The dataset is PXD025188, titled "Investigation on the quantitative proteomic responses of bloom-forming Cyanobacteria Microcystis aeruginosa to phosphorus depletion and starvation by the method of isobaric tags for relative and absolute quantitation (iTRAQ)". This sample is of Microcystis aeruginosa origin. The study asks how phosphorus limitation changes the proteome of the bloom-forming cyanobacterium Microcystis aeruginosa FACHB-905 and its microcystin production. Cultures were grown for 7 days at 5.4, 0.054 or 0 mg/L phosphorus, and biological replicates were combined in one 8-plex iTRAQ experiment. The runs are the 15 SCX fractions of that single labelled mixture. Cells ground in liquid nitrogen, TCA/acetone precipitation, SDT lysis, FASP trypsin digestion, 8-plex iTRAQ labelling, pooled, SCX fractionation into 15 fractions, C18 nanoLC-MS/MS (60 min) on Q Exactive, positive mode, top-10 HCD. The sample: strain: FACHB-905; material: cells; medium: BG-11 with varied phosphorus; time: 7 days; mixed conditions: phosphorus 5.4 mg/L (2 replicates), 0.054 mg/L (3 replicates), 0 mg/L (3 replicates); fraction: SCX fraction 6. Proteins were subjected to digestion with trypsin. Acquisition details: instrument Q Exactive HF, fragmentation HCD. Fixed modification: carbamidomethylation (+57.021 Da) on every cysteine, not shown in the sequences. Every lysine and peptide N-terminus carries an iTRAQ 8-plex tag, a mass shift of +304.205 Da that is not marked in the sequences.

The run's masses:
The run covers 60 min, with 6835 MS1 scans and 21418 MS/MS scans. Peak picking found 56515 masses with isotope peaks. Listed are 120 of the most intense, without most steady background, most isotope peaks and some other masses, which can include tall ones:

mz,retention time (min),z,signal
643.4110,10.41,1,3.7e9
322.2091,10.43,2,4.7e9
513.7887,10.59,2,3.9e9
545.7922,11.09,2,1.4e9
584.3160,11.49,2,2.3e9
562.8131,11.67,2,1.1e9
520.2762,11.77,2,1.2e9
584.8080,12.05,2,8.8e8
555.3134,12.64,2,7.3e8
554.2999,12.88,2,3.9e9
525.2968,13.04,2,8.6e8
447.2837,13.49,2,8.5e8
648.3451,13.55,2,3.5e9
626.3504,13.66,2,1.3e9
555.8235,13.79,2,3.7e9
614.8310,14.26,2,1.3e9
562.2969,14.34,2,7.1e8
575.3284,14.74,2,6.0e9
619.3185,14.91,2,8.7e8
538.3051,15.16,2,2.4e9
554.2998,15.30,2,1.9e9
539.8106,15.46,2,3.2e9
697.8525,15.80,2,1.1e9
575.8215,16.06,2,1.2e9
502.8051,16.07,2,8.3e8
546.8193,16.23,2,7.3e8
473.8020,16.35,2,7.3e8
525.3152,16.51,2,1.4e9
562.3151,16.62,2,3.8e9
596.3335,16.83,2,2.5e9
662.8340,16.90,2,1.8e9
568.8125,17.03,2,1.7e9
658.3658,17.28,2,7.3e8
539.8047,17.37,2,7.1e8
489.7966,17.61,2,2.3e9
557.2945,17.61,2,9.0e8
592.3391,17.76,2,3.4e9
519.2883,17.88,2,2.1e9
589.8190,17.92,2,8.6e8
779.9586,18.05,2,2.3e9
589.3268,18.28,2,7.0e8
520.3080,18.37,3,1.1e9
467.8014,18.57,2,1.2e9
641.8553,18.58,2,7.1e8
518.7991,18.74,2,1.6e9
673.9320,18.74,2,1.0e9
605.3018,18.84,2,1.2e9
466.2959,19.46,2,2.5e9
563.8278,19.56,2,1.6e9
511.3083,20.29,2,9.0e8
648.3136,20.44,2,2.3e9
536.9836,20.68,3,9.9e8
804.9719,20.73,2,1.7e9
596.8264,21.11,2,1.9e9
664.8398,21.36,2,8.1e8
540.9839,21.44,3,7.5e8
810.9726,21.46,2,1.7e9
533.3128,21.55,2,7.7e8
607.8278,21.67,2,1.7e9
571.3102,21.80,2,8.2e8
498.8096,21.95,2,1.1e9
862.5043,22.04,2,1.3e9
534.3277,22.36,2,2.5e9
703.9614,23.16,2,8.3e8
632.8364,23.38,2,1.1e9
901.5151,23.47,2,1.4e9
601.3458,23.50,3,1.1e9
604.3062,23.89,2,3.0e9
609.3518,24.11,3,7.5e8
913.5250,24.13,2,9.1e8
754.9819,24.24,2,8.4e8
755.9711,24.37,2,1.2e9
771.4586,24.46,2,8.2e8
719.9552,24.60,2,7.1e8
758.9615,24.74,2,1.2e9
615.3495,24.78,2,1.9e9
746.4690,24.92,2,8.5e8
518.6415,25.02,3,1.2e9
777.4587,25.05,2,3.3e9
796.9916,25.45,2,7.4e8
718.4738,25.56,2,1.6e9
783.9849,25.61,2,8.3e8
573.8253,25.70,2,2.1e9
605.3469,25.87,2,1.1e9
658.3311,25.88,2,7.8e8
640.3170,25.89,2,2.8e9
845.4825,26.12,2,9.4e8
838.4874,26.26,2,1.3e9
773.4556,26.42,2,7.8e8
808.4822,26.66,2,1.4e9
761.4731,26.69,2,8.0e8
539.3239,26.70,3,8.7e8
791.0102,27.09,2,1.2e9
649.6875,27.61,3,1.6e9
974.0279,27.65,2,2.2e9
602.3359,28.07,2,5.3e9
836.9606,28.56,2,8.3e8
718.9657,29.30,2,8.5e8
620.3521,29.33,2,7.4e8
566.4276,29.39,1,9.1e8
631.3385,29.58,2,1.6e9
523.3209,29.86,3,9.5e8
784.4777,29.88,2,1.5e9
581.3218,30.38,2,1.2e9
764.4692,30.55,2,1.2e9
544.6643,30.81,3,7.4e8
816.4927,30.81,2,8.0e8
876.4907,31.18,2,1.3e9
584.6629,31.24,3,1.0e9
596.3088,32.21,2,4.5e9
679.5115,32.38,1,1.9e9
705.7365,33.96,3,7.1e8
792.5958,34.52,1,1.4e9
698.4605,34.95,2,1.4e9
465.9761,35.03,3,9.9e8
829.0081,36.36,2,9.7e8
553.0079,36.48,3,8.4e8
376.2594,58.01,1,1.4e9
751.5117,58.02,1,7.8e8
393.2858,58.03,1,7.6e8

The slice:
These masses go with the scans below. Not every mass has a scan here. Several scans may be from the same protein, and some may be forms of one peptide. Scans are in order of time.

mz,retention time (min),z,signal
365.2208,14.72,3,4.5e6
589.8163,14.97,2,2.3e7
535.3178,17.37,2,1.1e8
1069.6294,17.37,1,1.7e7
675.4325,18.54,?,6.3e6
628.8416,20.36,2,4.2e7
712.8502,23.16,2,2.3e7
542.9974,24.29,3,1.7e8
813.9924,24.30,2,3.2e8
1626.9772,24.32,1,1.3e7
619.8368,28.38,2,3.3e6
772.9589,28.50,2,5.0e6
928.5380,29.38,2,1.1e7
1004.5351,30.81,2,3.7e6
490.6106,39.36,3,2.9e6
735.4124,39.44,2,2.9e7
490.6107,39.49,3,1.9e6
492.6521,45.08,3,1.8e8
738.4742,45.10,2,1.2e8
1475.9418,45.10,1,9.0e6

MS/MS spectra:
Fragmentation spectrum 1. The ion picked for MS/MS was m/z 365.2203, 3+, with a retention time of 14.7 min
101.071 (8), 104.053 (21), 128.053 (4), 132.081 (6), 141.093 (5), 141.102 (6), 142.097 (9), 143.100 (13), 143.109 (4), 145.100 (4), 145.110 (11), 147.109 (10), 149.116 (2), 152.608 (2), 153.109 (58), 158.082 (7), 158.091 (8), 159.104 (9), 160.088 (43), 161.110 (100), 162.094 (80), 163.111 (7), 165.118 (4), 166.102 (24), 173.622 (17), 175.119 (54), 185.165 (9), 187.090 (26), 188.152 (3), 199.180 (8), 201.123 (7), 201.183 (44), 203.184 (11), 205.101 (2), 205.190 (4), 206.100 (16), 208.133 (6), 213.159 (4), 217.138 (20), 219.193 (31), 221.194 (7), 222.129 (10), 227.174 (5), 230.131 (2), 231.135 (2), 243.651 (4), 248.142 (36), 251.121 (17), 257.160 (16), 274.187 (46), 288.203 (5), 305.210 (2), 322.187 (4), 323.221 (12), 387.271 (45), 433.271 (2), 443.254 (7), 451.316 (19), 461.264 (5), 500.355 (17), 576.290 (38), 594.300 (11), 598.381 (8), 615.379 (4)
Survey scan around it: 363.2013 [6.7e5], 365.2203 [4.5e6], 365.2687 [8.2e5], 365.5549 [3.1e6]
Annotation:
175.119	y1+
274.187	y2+
387.271	y3+
576.290	b3-H2O+
500.355	y4+
257.160	y2-NH3+
594.300	b3+
158.091	y1-NH3+
461.264	b2-H2O+
615.379	y5+
305.210	tag ion
Leading candidate: SSDLIVR (strong)
Source protein: Large ribosomal subunit protein uL2 (rplB, B0JI00)

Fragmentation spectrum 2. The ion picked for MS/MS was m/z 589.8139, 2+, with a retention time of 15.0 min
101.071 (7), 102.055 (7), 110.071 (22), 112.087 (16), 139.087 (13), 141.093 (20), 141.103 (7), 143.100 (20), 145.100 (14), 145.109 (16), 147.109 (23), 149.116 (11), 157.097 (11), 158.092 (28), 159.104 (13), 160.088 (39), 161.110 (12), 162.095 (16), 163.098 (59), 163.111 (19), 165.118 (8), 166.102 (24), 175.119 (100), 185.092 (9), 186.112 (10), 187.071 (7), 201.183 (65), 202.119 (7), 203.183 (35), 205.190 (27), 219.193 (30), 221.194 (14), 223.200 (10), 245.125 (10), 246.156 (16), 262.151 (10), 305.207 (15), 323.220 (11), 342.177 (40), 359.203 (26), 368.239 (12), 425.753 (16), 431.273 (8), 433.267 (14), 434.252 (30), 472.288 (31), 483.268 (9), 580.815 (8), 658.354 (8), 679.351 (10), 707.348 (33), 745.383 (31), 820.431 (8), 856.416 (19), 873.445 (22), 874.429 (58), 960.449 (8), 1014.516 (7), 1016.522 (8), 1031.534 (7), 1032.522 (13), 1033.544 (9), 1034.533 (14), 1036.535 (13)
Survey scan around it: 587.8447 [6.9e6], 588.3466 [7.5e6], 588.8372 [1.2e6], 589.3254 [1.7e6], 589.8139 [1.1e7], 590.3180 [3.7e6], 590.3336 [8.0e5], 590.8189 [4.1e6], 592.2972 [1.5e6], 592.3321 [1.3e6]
Annotation:
175.119	y1+
342.177	y3-NH3+
707.348	b4+
745.383	y7+
472.288	y4+
434.252	b1+
158.092	y1-NH3+
359.203	y3+
112.087	R-NH3 immonium
245.125	y2-NH3+
262.151	y2+
679.351	a4+
658.354	y6+
820.431	b5+
580.815	p-H2O++
102.055	E immonium
Leading candidate: ESGEIPSR (strong)
Source protein: Zinc-binding CMP/dCMP deaminase (MAE_60660, B0JK34)

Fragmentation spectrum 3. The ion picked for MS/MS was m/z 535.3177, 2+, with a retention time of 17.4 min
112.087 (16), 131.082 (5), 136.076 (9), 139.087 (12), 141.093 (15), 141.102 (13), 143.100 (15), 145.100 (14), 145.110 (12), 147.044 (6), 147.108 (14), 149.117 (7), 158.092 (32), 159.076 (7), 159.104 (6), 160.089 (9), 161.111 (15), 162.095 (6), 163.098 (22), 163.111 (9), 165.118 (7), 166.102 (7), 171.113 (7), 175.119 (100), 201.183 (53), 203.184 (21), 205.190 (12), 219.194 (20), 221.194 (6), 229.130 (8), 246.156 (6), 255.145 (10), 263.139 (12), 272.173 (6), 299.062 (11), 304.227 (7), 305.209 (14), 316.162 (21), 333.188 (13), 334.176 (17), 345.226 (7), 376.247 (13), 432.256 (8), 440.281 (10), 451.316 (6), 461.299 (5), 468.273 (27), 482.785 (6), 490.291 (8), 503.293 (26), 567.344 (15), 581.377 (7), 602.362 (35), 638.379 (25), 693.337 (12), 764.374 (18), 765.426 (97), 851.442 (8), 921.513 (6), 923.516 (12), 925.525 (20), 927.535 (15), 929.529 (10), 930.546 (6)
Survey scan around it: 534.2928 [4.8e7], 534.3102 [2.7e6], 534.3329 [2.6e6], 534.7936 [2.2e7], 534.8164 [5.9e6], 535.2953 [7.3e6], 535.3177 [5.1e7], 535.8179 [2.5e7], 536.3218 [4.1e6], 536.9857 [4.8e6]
Annotation:
175.119	y1+
602.362	y6+
158.092	y1-NH3+
468.273	b1+
503.293	y5+
638.379	b3+
316.162	y3-NH3+
112.087	R-NH3 immonium
567.344	b2+
333.188	y3+
440.281	a1+
136.076	Y immonium
229.130	y2-NH3+
432.256	y4+
246.156	y2+
Leading candidate: YVAVSAR (very strong)
Source protein: Photosystem II assembly protein Ycf48 (ycf48, B3DF98)

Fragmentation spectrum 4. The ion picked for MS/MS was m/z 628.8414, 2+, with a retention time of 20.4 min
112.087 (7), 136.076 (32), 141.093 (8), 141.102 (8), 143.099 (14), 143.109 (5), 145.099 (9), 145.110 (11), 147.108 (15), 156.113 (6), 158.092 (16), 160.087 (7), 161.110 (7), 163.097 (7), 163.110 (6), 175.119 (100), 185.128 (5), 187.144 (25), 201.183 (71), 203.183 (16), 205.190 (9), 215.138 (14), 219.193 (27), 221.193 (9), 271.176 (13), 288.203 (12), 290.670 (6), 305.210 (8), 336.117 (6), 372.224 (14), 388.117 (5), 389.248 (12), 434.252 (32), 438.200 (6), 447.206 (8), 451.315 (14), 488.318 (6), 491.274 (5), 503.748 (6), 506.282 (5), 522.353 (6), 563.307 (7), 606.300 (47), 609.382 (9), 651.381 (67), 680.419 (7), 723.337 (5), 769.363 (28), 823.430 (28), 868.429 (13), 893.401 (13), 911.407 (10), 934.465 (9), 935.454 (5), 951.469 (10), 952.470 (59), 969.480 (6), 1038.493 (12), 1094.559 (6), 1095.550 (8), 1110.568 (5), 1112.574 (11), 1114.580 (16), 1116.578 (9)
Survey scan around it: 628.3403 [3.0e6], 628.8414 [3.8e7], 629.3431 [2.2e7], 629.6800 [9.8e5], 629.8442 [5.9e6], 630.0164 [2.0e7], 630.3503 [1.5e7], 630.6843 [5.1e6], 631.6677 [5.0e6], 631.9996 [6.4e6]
Annotation:
175.119	y1+
651.381	y5+
606.300	b3+
136.076	Y immonium
434.252	b1+
769.363	b4+
823.430	y7+
187.144	int. TI-CO
158.092	y1-NH3+
372.224	y3-NH3+
215.138	int. TI
868.429	b5+
271.176	y2-NH3+
288.203	y2+
389.248	y3+
951.469	b6-H2O+
305.210	tag ion
112.087	R-NH3 immonium
969.480	b6+
488.318	y4+
336.117	int. GDY
491.274	b2+
Leading candidate: EGDYVTIR (very strong)
Source protein: Large ribosomal subunit protein uL2 (rplB, B0JI00)

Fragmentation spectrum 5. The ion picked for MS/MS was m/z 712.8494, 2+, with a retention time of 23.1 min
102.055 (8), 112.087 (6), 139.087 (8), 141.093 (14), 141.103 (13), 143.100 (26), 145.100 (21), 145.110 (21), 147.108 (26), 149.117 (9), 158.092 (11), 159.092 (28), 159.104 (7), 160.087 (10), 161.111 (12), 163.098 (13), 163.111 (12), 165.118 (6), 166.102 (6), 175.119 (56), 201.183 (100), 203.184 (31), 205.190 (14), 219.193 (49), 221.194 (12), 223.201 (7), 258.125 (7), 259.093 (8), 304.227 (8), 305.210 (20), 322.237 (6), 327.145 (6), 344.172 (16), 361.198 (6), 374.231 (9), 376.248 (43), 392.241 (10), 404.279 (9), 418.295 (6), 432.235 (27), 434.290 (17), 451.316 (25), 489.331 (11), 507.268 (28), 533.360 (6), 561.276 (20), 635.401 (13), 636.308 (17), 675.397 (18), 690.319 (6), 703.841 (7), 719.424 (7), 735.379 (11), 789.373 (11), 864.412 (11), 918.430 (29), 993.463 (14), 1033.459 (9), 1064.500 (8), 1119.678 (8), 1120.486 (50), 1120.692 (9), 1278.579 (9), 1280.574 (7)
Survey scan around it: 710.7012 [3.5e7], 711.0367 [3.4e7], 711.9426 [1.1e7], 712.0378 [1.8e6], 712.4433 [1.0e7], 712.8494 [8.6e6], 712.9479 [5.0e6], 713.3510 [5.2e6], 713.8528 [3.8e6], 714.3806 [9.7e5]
Annotation:
175.119	y1+
918.430	y7+
507.268	b2+
159.092	W immonium
432.235	y3+
305.210	tag ion
561.276	y4+
636.308	b3+
344.172	y2-NH3+
993.463	b6+
864.412	b5+
158.092	y1-NH3+
735.379	b4+
392.241	b1+
1033.459	y8+
102.055	E immonium
1064.500	b7+
703.841	p-H2O++
361.198	y2+
690.319	y5+
112.087	R-NH3 immonium
Leading candidate: SDEVEEAWR (very strong)
Source protein: Glucose-6-phosphate 1-dehydrogenase (zwf, B0JT83)

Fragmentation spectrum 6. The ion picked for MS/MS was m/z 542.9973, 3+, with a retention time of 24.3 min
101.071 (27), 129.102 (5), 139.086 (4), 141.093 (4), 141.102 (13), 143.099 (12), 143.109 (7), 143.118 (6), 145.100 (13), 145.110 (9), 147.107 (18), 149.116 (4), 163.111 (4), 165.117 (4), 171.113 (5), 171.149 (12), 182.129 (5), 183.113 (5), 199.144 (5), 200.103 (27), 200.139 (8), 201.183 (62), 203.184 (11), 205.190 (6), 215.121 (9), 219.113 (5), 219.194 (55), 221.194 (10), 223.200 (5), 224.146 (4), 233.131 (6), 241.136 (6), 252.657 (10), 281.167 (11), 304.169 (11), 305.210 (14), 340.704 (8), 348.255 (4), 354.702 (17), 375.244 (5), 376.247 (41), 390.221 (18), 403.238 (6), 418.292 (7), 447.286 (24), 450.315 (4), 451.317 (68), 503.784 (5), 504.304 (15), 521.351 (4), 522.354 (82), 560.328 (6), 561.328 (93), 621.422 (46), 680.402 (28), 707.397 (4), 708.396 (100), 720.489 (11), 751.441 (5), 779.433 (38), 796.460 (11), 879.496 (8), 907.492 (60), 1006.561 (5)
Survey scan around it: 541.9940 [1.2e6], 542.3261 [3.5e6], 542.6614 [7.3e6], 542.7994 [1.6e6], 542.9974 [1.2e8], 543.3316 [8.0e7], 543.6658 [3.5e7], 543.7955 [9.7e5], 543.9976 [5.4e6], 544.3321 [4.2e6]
Annotation:
708.396	b5+
561.328	b4+
522.354	y2+
451.317	y1+
907.492	b7+
621.422	y3+
376.247	b1+
779.433	b6+
680.402	a5+
101.071	Q immonium
200.103	int. AQ
447.286	b2+
504.304	b3+
305.210	tag ion
171.149	int. VV-CO
720.489	y4+
879.496	a7+
143.118	int. VA-CO
171.113	int. VA
751.441	a6+
1006.561	b8+
199.144	int. VV
219.113	int. FA
348.255	a1+
Leading candidate: AAGGFAQVVAK (very strong)
Source protein: Large ribosomal subunit protein uL2 (rplB, B0JI00)

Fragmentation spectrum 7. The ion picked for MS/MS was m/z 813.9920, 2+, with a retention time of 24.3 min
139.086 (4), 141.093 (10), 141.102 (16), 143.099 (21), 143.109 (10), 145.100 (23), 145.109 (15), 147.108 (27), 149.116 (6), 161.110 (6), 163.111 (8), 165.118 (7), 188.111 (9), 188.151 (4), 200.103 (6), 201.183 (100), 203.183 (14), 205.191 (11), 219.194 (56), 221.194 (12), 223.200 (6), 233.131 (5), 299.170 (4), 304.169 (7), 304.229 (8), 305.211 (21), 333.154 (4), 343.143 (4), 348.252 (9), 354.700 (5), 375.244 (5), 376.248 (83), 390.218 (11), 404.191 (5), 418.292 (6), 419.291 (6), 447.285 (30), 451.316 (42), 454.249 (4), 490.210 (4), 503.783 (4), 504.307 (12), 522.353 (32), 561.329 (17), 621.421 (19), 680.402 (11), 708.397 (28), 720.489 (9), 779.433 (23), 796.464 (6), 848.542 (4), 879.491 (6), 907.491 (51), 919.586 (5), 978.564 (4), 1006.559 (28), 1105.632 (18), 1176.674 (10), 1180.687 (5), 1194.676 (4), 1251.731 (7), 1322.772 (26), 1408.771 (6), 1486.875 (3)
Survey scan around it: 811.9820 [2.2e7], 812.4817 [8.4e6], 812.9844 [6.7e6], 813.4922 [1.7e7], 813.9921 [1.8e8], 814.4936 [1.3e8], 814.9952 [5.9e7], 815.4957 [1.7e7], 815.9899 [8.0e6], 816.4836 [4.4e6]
The same neutral mass as scan 6, in a different charge state and at about the same time. The peaks in common include that scan's b5+, b6+, b7+, b8+, y1+, y2+, y3+ and y4+.
Annotation:
376.248	b1+
907.491	b7+
451.316	y1+
522.353	y2+
447.285	b2+
708.397	b5+
1006.559	b8+
779.433	b6+
305.211	tag ion
621.421	y3+
1105.632	b9+
561.329	b4+
504.307	b3+
680.402	a5+
1176.674	b10+
348.252	a1+
720.489	y4+
1251.731	y10+
419.291	a2+
200.103	int. AQ
879.491	a7+
1180.687	y9+
919.586	y6+
404.191	int. GFAQ
333.154	int. AGGF
299.170	int. AQV
848.542	y5+
978.564	a8+
Leading candidate: AAGGFAQVVAK (very strong)
Source protein: Large ribosomal subunit protein uL2 (rplB, B0JI00)

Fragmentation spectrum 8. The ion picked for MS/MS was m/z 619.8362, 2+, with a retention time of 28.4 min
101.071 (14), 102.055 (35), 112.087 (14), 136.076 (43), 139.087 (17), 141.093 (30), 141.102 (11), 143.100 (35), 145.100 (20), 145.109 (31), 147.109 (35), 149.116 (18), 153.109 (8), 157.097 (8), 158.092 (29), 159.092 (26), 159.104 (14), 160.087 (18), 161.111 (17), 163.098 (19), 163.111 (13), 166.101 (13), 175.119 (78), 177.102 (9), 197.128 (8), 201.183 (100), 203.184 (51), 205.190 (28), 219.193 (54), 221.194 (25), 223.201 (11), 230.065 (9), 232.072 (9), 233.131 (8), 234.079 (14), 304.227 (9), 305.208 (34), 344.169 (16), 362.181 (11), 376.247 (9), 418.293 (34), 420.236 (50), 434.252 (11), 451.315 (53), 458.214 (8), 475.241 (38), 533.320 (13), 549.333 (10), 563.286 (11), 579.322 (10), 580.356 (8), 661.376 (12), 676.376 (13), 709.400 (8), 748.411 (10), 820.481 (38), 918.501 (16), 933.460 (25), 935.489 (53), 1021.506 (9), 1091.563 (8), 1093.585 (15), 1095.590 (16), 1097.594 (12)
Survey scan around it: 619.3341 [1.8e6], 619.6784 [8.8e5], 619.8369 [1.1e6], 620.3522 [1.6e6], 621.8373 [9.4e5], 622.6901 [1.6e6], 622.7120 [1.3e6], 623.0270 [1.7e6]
Annotation:
175.119	y1+
475.241	y3+
418.293	b1+
158.092	y1-NH3+
159.092	W immonium
344.169	y2-NH3+
112.087	R-NH3 immonium
549.333	b2+
458.214	y3-NH3+
Leading candidate: LMVDNWR at M+1 (strong)
Source protein: Glucose-6-phosphate 1-dehydrogenase (zwf, B0JT83)

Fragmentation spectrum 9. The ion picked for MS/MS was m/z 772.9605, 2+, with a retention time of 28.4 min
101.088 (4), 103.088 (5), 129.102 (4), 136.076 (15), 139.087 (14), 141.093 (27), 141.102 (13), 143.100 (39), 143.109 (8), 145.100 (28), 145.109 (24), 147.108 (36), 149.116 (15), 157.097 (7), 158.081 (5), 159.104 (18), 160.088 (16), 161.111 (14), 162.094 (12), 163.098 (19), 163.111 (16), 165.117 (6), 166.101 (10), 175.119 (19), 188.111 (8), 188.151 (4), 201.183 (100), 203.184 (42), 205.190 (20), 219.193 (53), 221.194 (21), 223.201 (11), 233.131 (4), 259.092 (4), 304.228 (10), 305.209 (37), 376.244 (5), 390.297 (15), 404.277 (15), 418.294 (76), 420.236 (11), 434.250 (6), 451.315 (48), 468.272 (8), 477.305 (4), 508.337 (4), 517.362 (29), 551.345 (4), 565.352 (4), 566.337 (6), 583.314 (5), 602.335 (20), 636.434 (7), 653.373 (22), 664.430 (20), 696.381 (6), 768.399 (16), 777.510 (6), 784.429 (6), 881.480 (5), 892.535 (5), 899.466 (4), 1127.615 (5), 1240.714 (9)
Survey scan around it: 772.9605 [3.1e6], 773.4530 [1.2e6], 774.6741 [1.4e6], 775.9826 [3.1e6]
Annotation:
418.294	b1+
451.315	y1+
305.209	tag ion
517.362	b2+
653.373	y3+
664.430	b3+
768.399	y4+
390.297	a1+
636.434	a3+
777.510	b4+
566.337	y2+
1127.615	y7+
881.480	y5+
892.535	b5+
Leading candidate: IVFIN(deam)SDK (very strong)
Source protein: Photosystem II assembly protein Ycf48 (ycf48, B3DF98)

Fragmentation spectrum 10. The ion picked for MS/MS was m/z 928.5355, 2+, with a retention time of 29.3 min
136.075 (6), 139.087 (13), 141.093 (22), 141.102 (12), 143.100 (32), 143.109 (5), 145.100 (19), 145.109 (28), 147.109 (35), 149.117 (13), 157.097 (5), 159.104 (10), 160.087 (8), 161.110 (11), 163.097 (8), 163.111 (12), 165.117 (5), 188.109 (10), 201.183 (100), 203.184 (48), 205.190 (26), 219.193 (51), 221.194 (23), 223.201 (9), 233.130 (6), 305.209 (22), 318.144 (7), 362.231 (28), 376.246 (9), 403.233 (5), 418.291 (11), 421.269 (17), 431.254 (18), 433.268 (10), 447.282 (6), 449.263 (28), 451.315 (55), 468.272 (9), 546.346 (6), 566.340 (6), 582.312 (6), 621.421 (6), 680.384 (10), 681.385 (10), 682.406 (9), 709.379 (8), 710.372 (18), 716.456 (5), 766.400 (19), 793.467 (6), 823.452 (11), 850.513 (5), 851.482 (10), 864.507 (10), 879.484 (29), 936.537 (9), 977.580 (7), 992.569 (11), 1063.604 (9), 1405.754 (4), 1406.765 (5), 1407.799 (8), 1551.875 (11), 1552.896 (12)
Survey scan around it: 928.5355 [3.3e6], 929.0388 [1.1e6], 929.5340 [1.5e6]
Annotation:
451.315	y1+
879.484	b6+
449.263	b2+
362.231	b1+
305.209	tag ion
766.400	b5+
431.254	b2-H2O+
421.269	a2+
992.569	b7+
681.385	a4+
851.482	a6+
680.384	y3+
864.507	y5+
1063.604	b8+
1407.799	y10+
709.379	b4+
977.580	y6+
318.144	int. PYG
566.340	y2+
793.467	y4+
136.075	Y immonium
1406.765	b11+ M+1
1405.754	b11+
Leading candidate: GSPYGIIALNDK (very strong)
Source protein: Photosystem II assembly protein Ycf48 (ycf48, B3DF98)

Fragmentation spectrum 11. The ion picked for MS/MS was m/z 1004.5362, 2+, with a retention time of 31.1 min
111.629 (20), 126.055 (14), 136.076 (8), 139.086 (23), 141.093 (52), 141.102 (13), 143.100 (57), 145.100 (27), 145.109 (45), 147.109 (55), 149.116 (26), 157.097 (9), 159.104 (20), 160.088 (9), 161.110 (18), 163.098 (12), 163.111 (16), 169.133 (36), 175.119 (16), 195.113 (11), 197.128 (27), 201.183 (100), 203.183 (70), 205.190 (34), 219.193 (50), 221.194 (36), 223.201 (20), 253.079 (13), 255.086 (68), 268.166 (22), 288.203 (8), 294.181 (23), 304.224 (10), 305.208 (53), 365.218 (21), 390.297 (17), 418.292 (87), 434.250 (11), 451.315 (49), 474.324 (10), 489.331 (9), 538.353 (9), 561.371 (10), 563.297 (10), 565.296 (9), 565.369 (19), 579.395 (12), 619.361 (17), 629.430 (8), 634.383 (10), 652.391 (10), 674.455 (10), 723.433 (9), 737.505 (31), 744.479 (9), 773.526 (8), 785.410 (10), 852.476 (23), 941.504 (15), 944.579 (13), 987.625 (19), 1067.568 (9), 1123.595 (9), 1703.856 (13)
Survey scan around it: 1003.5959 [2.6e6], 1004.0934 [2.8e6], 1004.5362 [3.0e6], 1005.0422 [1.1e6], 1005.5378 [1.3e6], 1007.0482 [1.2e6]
Annotation:
418.292	b1+
451.315	y1+
852.476	b5+
565.369	b2+
390.297	a1+
941.504	y6+
785.410	y4+
652.391	b3+
634.383	b3-H2O+
723.433	b4+
538.353	y2+
1123.595	b8+
Leading candidate: IFSAQ(deam)VDGVCSSK at M+1 (strong)
Source protein: Zinc-binding alcohol dehydrogenase (MAE_58620, B0JIX6)

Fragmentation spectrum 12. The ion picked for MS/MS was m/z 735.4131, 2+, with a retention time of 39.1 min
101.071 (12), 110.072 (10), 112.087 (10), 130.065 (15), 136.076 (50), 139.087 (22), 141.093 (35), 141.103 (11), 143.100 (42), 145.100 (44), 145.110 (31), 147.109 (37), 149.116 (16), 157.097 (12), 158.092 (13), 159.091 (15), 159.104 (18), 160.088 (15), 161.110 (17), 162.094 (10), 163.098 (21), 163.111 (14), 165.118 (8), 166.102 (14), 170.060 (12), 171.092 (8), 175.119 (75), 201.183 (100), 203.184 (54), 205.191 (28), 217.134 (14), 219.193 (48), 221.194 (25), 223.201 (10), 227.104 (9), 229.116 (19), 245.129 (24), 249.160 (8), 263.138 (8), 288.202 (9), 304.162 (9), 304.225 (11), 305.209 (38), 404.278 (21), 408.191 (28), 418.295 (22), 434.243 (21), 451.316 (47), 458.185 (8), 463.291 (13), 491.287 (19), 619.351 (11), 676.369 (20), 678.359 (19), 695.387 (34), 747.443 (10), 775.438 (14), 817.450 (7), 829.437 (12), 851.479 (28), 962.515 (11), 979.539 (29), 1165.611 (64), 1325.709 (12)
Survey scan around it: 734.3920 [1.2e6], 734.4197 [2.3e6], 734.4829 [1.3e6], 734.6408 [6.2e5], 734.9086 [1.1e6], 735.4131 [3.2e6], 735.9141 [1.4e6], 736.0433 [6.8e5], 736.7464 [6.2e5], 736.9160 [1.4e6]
Annotation:
175.119	y1+
1165.611	b7-NH3+
136.076	Y immonium
695.387	y5+
979.539	y8+
851.479	y7+
408.191	int. PFY
434.243	y3-NH3+
676.369	b3+
678.359	y5-NH3+
491.287	b1+
159.091	W immonium
775.438	b4+
463.291	a1+
158.092	y1-NH3+
101.071	Q immonium
619.351	b2+
962.515	y8-NH3+
112.087	R-NH3 immonium
747.443	a4+
288.202	y2+
Leading candidate: WQGVPFYLR (very strong)
Source protein: Glucose-6-phosphate 1-dehydrogenase (zwf, B0JT83)

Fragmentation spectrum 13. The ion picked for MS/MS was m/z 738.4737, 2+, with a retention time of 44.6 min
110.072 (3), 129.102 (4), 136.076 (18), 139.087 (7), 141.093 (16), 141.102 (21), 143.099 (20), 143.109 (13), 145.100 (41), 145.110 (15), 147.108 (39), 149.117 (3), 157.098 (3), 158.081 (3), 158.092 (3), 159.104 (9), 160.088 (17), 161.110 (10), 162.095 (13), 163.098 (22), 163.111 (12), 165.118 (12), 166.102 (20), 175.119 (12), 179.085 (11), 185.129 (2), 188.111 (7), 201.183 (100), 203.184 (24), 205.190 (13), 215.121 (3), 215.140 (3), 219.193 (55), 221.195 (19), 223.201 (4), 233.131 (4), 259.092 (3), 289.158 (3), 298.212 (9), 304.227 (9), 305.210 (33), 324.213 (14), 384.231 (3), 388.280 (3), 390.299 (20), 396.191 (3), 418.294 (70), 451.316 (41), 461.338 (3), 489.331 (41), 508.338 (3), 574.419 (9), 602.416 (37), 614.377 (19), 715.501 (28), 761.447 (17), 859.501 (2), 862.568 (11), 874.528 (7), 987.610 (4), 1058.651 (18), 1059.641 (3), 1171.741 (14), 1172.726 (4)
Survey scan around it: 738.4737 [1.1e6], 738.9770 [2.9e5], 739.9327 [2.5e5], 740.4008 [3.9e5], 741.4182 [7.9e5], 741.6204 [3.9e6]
Annotation:
418.294	b1+
451.316	y1+
489.331	b2+
602.416	b3+
305.210	tag ion
715.501	b4+
390.299	a1+
614.377	y2+
1058.651	y6+
136.076	Y immonium
761.447	y3+
862.568	b5+
298.212	int. ALL
574.419	a3+
874.528	y4+
987.610	y5+
461.338	a2+
Leading candidate: IALLFYK (very strong)
Source protein: Large ribosomal subunit protein uL2 (rplB, B0JI00)

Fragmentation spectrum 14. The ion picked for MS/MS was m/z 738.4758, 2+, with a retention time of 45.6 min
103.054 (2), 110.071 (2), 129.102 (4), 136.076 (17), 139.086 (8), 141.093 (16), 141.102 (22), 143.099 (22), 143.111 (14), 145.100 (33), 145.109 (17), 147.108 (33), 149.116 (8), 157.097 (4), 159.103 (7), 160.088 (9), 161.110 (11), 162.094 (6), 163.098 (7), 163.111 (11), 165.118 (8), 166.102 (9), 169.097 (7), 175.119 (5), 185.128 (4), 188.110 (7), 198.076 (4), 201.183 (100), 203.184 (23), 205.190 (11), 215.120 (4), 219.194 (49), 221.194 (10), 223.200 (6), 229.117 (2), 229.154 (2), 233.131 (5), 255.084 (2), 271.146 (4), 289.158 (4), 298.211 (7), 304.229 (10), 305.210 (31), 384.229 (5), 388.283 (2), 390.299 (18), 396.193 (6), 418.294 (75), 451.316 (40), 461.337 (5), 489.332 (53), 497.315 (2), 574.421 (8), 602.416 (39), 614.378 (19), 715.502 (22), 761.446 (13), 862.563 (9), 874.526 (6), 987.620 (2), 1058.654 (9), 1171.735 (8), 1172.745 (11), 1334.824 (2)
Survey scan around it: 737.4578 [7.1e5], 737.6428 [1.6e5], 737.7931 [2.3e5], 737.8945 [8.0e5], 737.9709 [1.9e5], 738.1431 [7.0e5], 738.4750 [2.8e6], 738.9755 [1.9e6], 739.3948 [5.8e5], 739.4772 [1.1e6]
The same precursor as scan 13. The peaks in common include that scan's b4+, b5+, y1+, y2+, y3+, y4+, y5+ and y6+.
Annotation:
418.294	b1+
489.332	b2+
451.316	y1+
602.416	b3+
305.210	tag ion
715.502	b4+
614.378	y2+
390.299	a1+
136.076	Y immonium
761.446	y3+
862.563	b5+
1058.654	y6+
574.421	a3+
298.211	int. ALL
874.526	y4+
461.337	a2+
987.620	y5+
Leading candidate: IALLFYK (very strong)
Source protein: Large ribosomal subunit protein uL2 (rplB, B0JI00)

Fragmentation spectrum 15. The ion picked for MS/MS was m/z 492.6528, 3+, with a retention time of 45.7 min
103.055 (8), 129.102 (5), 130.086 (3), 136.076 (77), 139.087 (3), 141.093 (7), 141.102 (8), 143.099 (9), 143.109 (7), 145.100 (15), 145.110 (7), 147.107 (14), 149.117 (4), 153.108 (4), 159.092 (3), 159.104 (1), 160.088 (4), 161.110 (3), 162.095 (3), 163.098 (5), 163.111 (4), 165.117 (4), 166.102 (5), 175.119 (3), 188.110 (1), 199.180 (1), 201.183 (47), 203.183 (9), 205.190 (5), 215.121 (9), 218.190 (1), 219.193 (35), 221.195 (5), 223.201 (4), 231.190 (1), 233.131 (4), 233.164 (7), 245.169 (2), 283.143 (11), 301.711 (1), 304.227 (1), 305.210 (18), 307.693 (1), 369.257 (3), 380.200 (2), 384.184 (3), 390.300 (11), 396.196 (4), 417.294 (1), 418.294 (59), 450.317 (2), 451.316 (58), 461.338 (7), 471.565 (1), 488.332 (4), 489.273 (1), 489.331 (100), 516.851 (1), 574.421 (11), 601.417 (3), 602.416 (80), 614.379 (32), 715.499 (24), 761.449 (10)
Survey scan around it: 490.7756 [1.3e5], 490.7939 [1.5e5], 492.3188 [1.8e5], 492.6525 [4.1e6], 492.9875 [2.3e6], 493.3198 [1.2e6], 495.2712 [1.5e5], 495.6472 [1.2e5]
The same neutral mass as scan 14, at another charge and at about the same time. The peaks in common include that scan's b1+, b2+, b3+, b4+, y1+, y2+ and y3+.
Annotation:
489.331	b2+
602.416	b3+
136.076	Y immonium
418.294	b1+
451.316	y1+
614.379	y2+
715.499	b4+
305.210	tag ion
390.300	a1+
574.421	a3+
761.449	y3+
461.338	a2+
307.693	y2++
Leading candidate: IALLFYK (very strong)
Source protein: Large ribosomal subunit protein uL2 (rplB, B0JI00)

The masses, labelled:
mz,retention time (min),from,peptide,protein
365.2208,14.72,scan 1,SSDLIVR,rplB
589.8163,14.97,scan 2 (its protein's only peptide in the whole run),ESGEIPSR,Zinc-binding CMP/dCMP deaminase (B0JK34) (rests on one peptide)
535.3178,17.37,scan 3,YVAVSAR,ycf48
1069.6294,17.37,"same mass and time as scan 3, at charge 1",YVAVSAR,ycf48
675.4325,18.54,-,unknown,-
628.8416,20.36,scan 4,EGDYVTIR,rplB
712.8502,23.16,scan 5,SDEVEEAWR,zwf
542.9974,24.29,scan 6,AAGGFAQVVAK,rplB
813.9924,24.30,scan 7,AAGGFAQVVAK,rplB
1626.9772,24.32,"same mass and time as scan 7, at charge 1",AAGGFAQVVAK,rplB
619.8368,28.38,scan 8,LMVDNWR at M+1,zwf
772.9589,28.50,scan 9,IVFIN(deam)SDK,ycf48
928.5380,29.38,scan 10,GSPYGIIALNDK,ycf48
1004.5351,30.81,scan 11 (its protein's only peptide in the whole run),IFSAQ(deam)VDGVCSSK at M+1,Zinc-binding alcohol dehydrogenase (B0JIX6) (rests on one peptide)
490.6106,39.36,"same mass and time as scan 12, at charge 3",WQGVPFYLR,zwf
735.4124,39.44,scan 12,WQGVPFYLR,zwf
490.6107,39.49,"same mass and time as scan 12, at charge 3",WQGVPFYLR,zwf
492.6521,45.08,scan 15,IALLFYK,rplB
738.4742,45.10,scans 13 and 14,IALLFYK,rplB
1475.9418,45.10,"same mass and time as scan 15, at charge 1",IALLFYK,rplB

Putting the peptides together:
- Scans 1, 4, 6, 7, 13, 14 and 15: 4 peptides of Large ribosomal subunit protein uL2 (rplB, B0JI00). These scans cover residues 91-97, 157-175 and 266-272 of its 277 residues.
- Scans 3, 9 and 10: 3 peptides of Photosystem II assembly protein Ycf48 (ycf48, B3DF98). These scans cover residues 127-138, 181-187 and 303-310 of its 330 residues.
- Scans 5, 8 and 12: 3 peptides of Glucose-6-phosphate 1-dehydrogenase (zwf, B0JT83). These scans cover residues 341-356 and 456-464 of its 509 residues.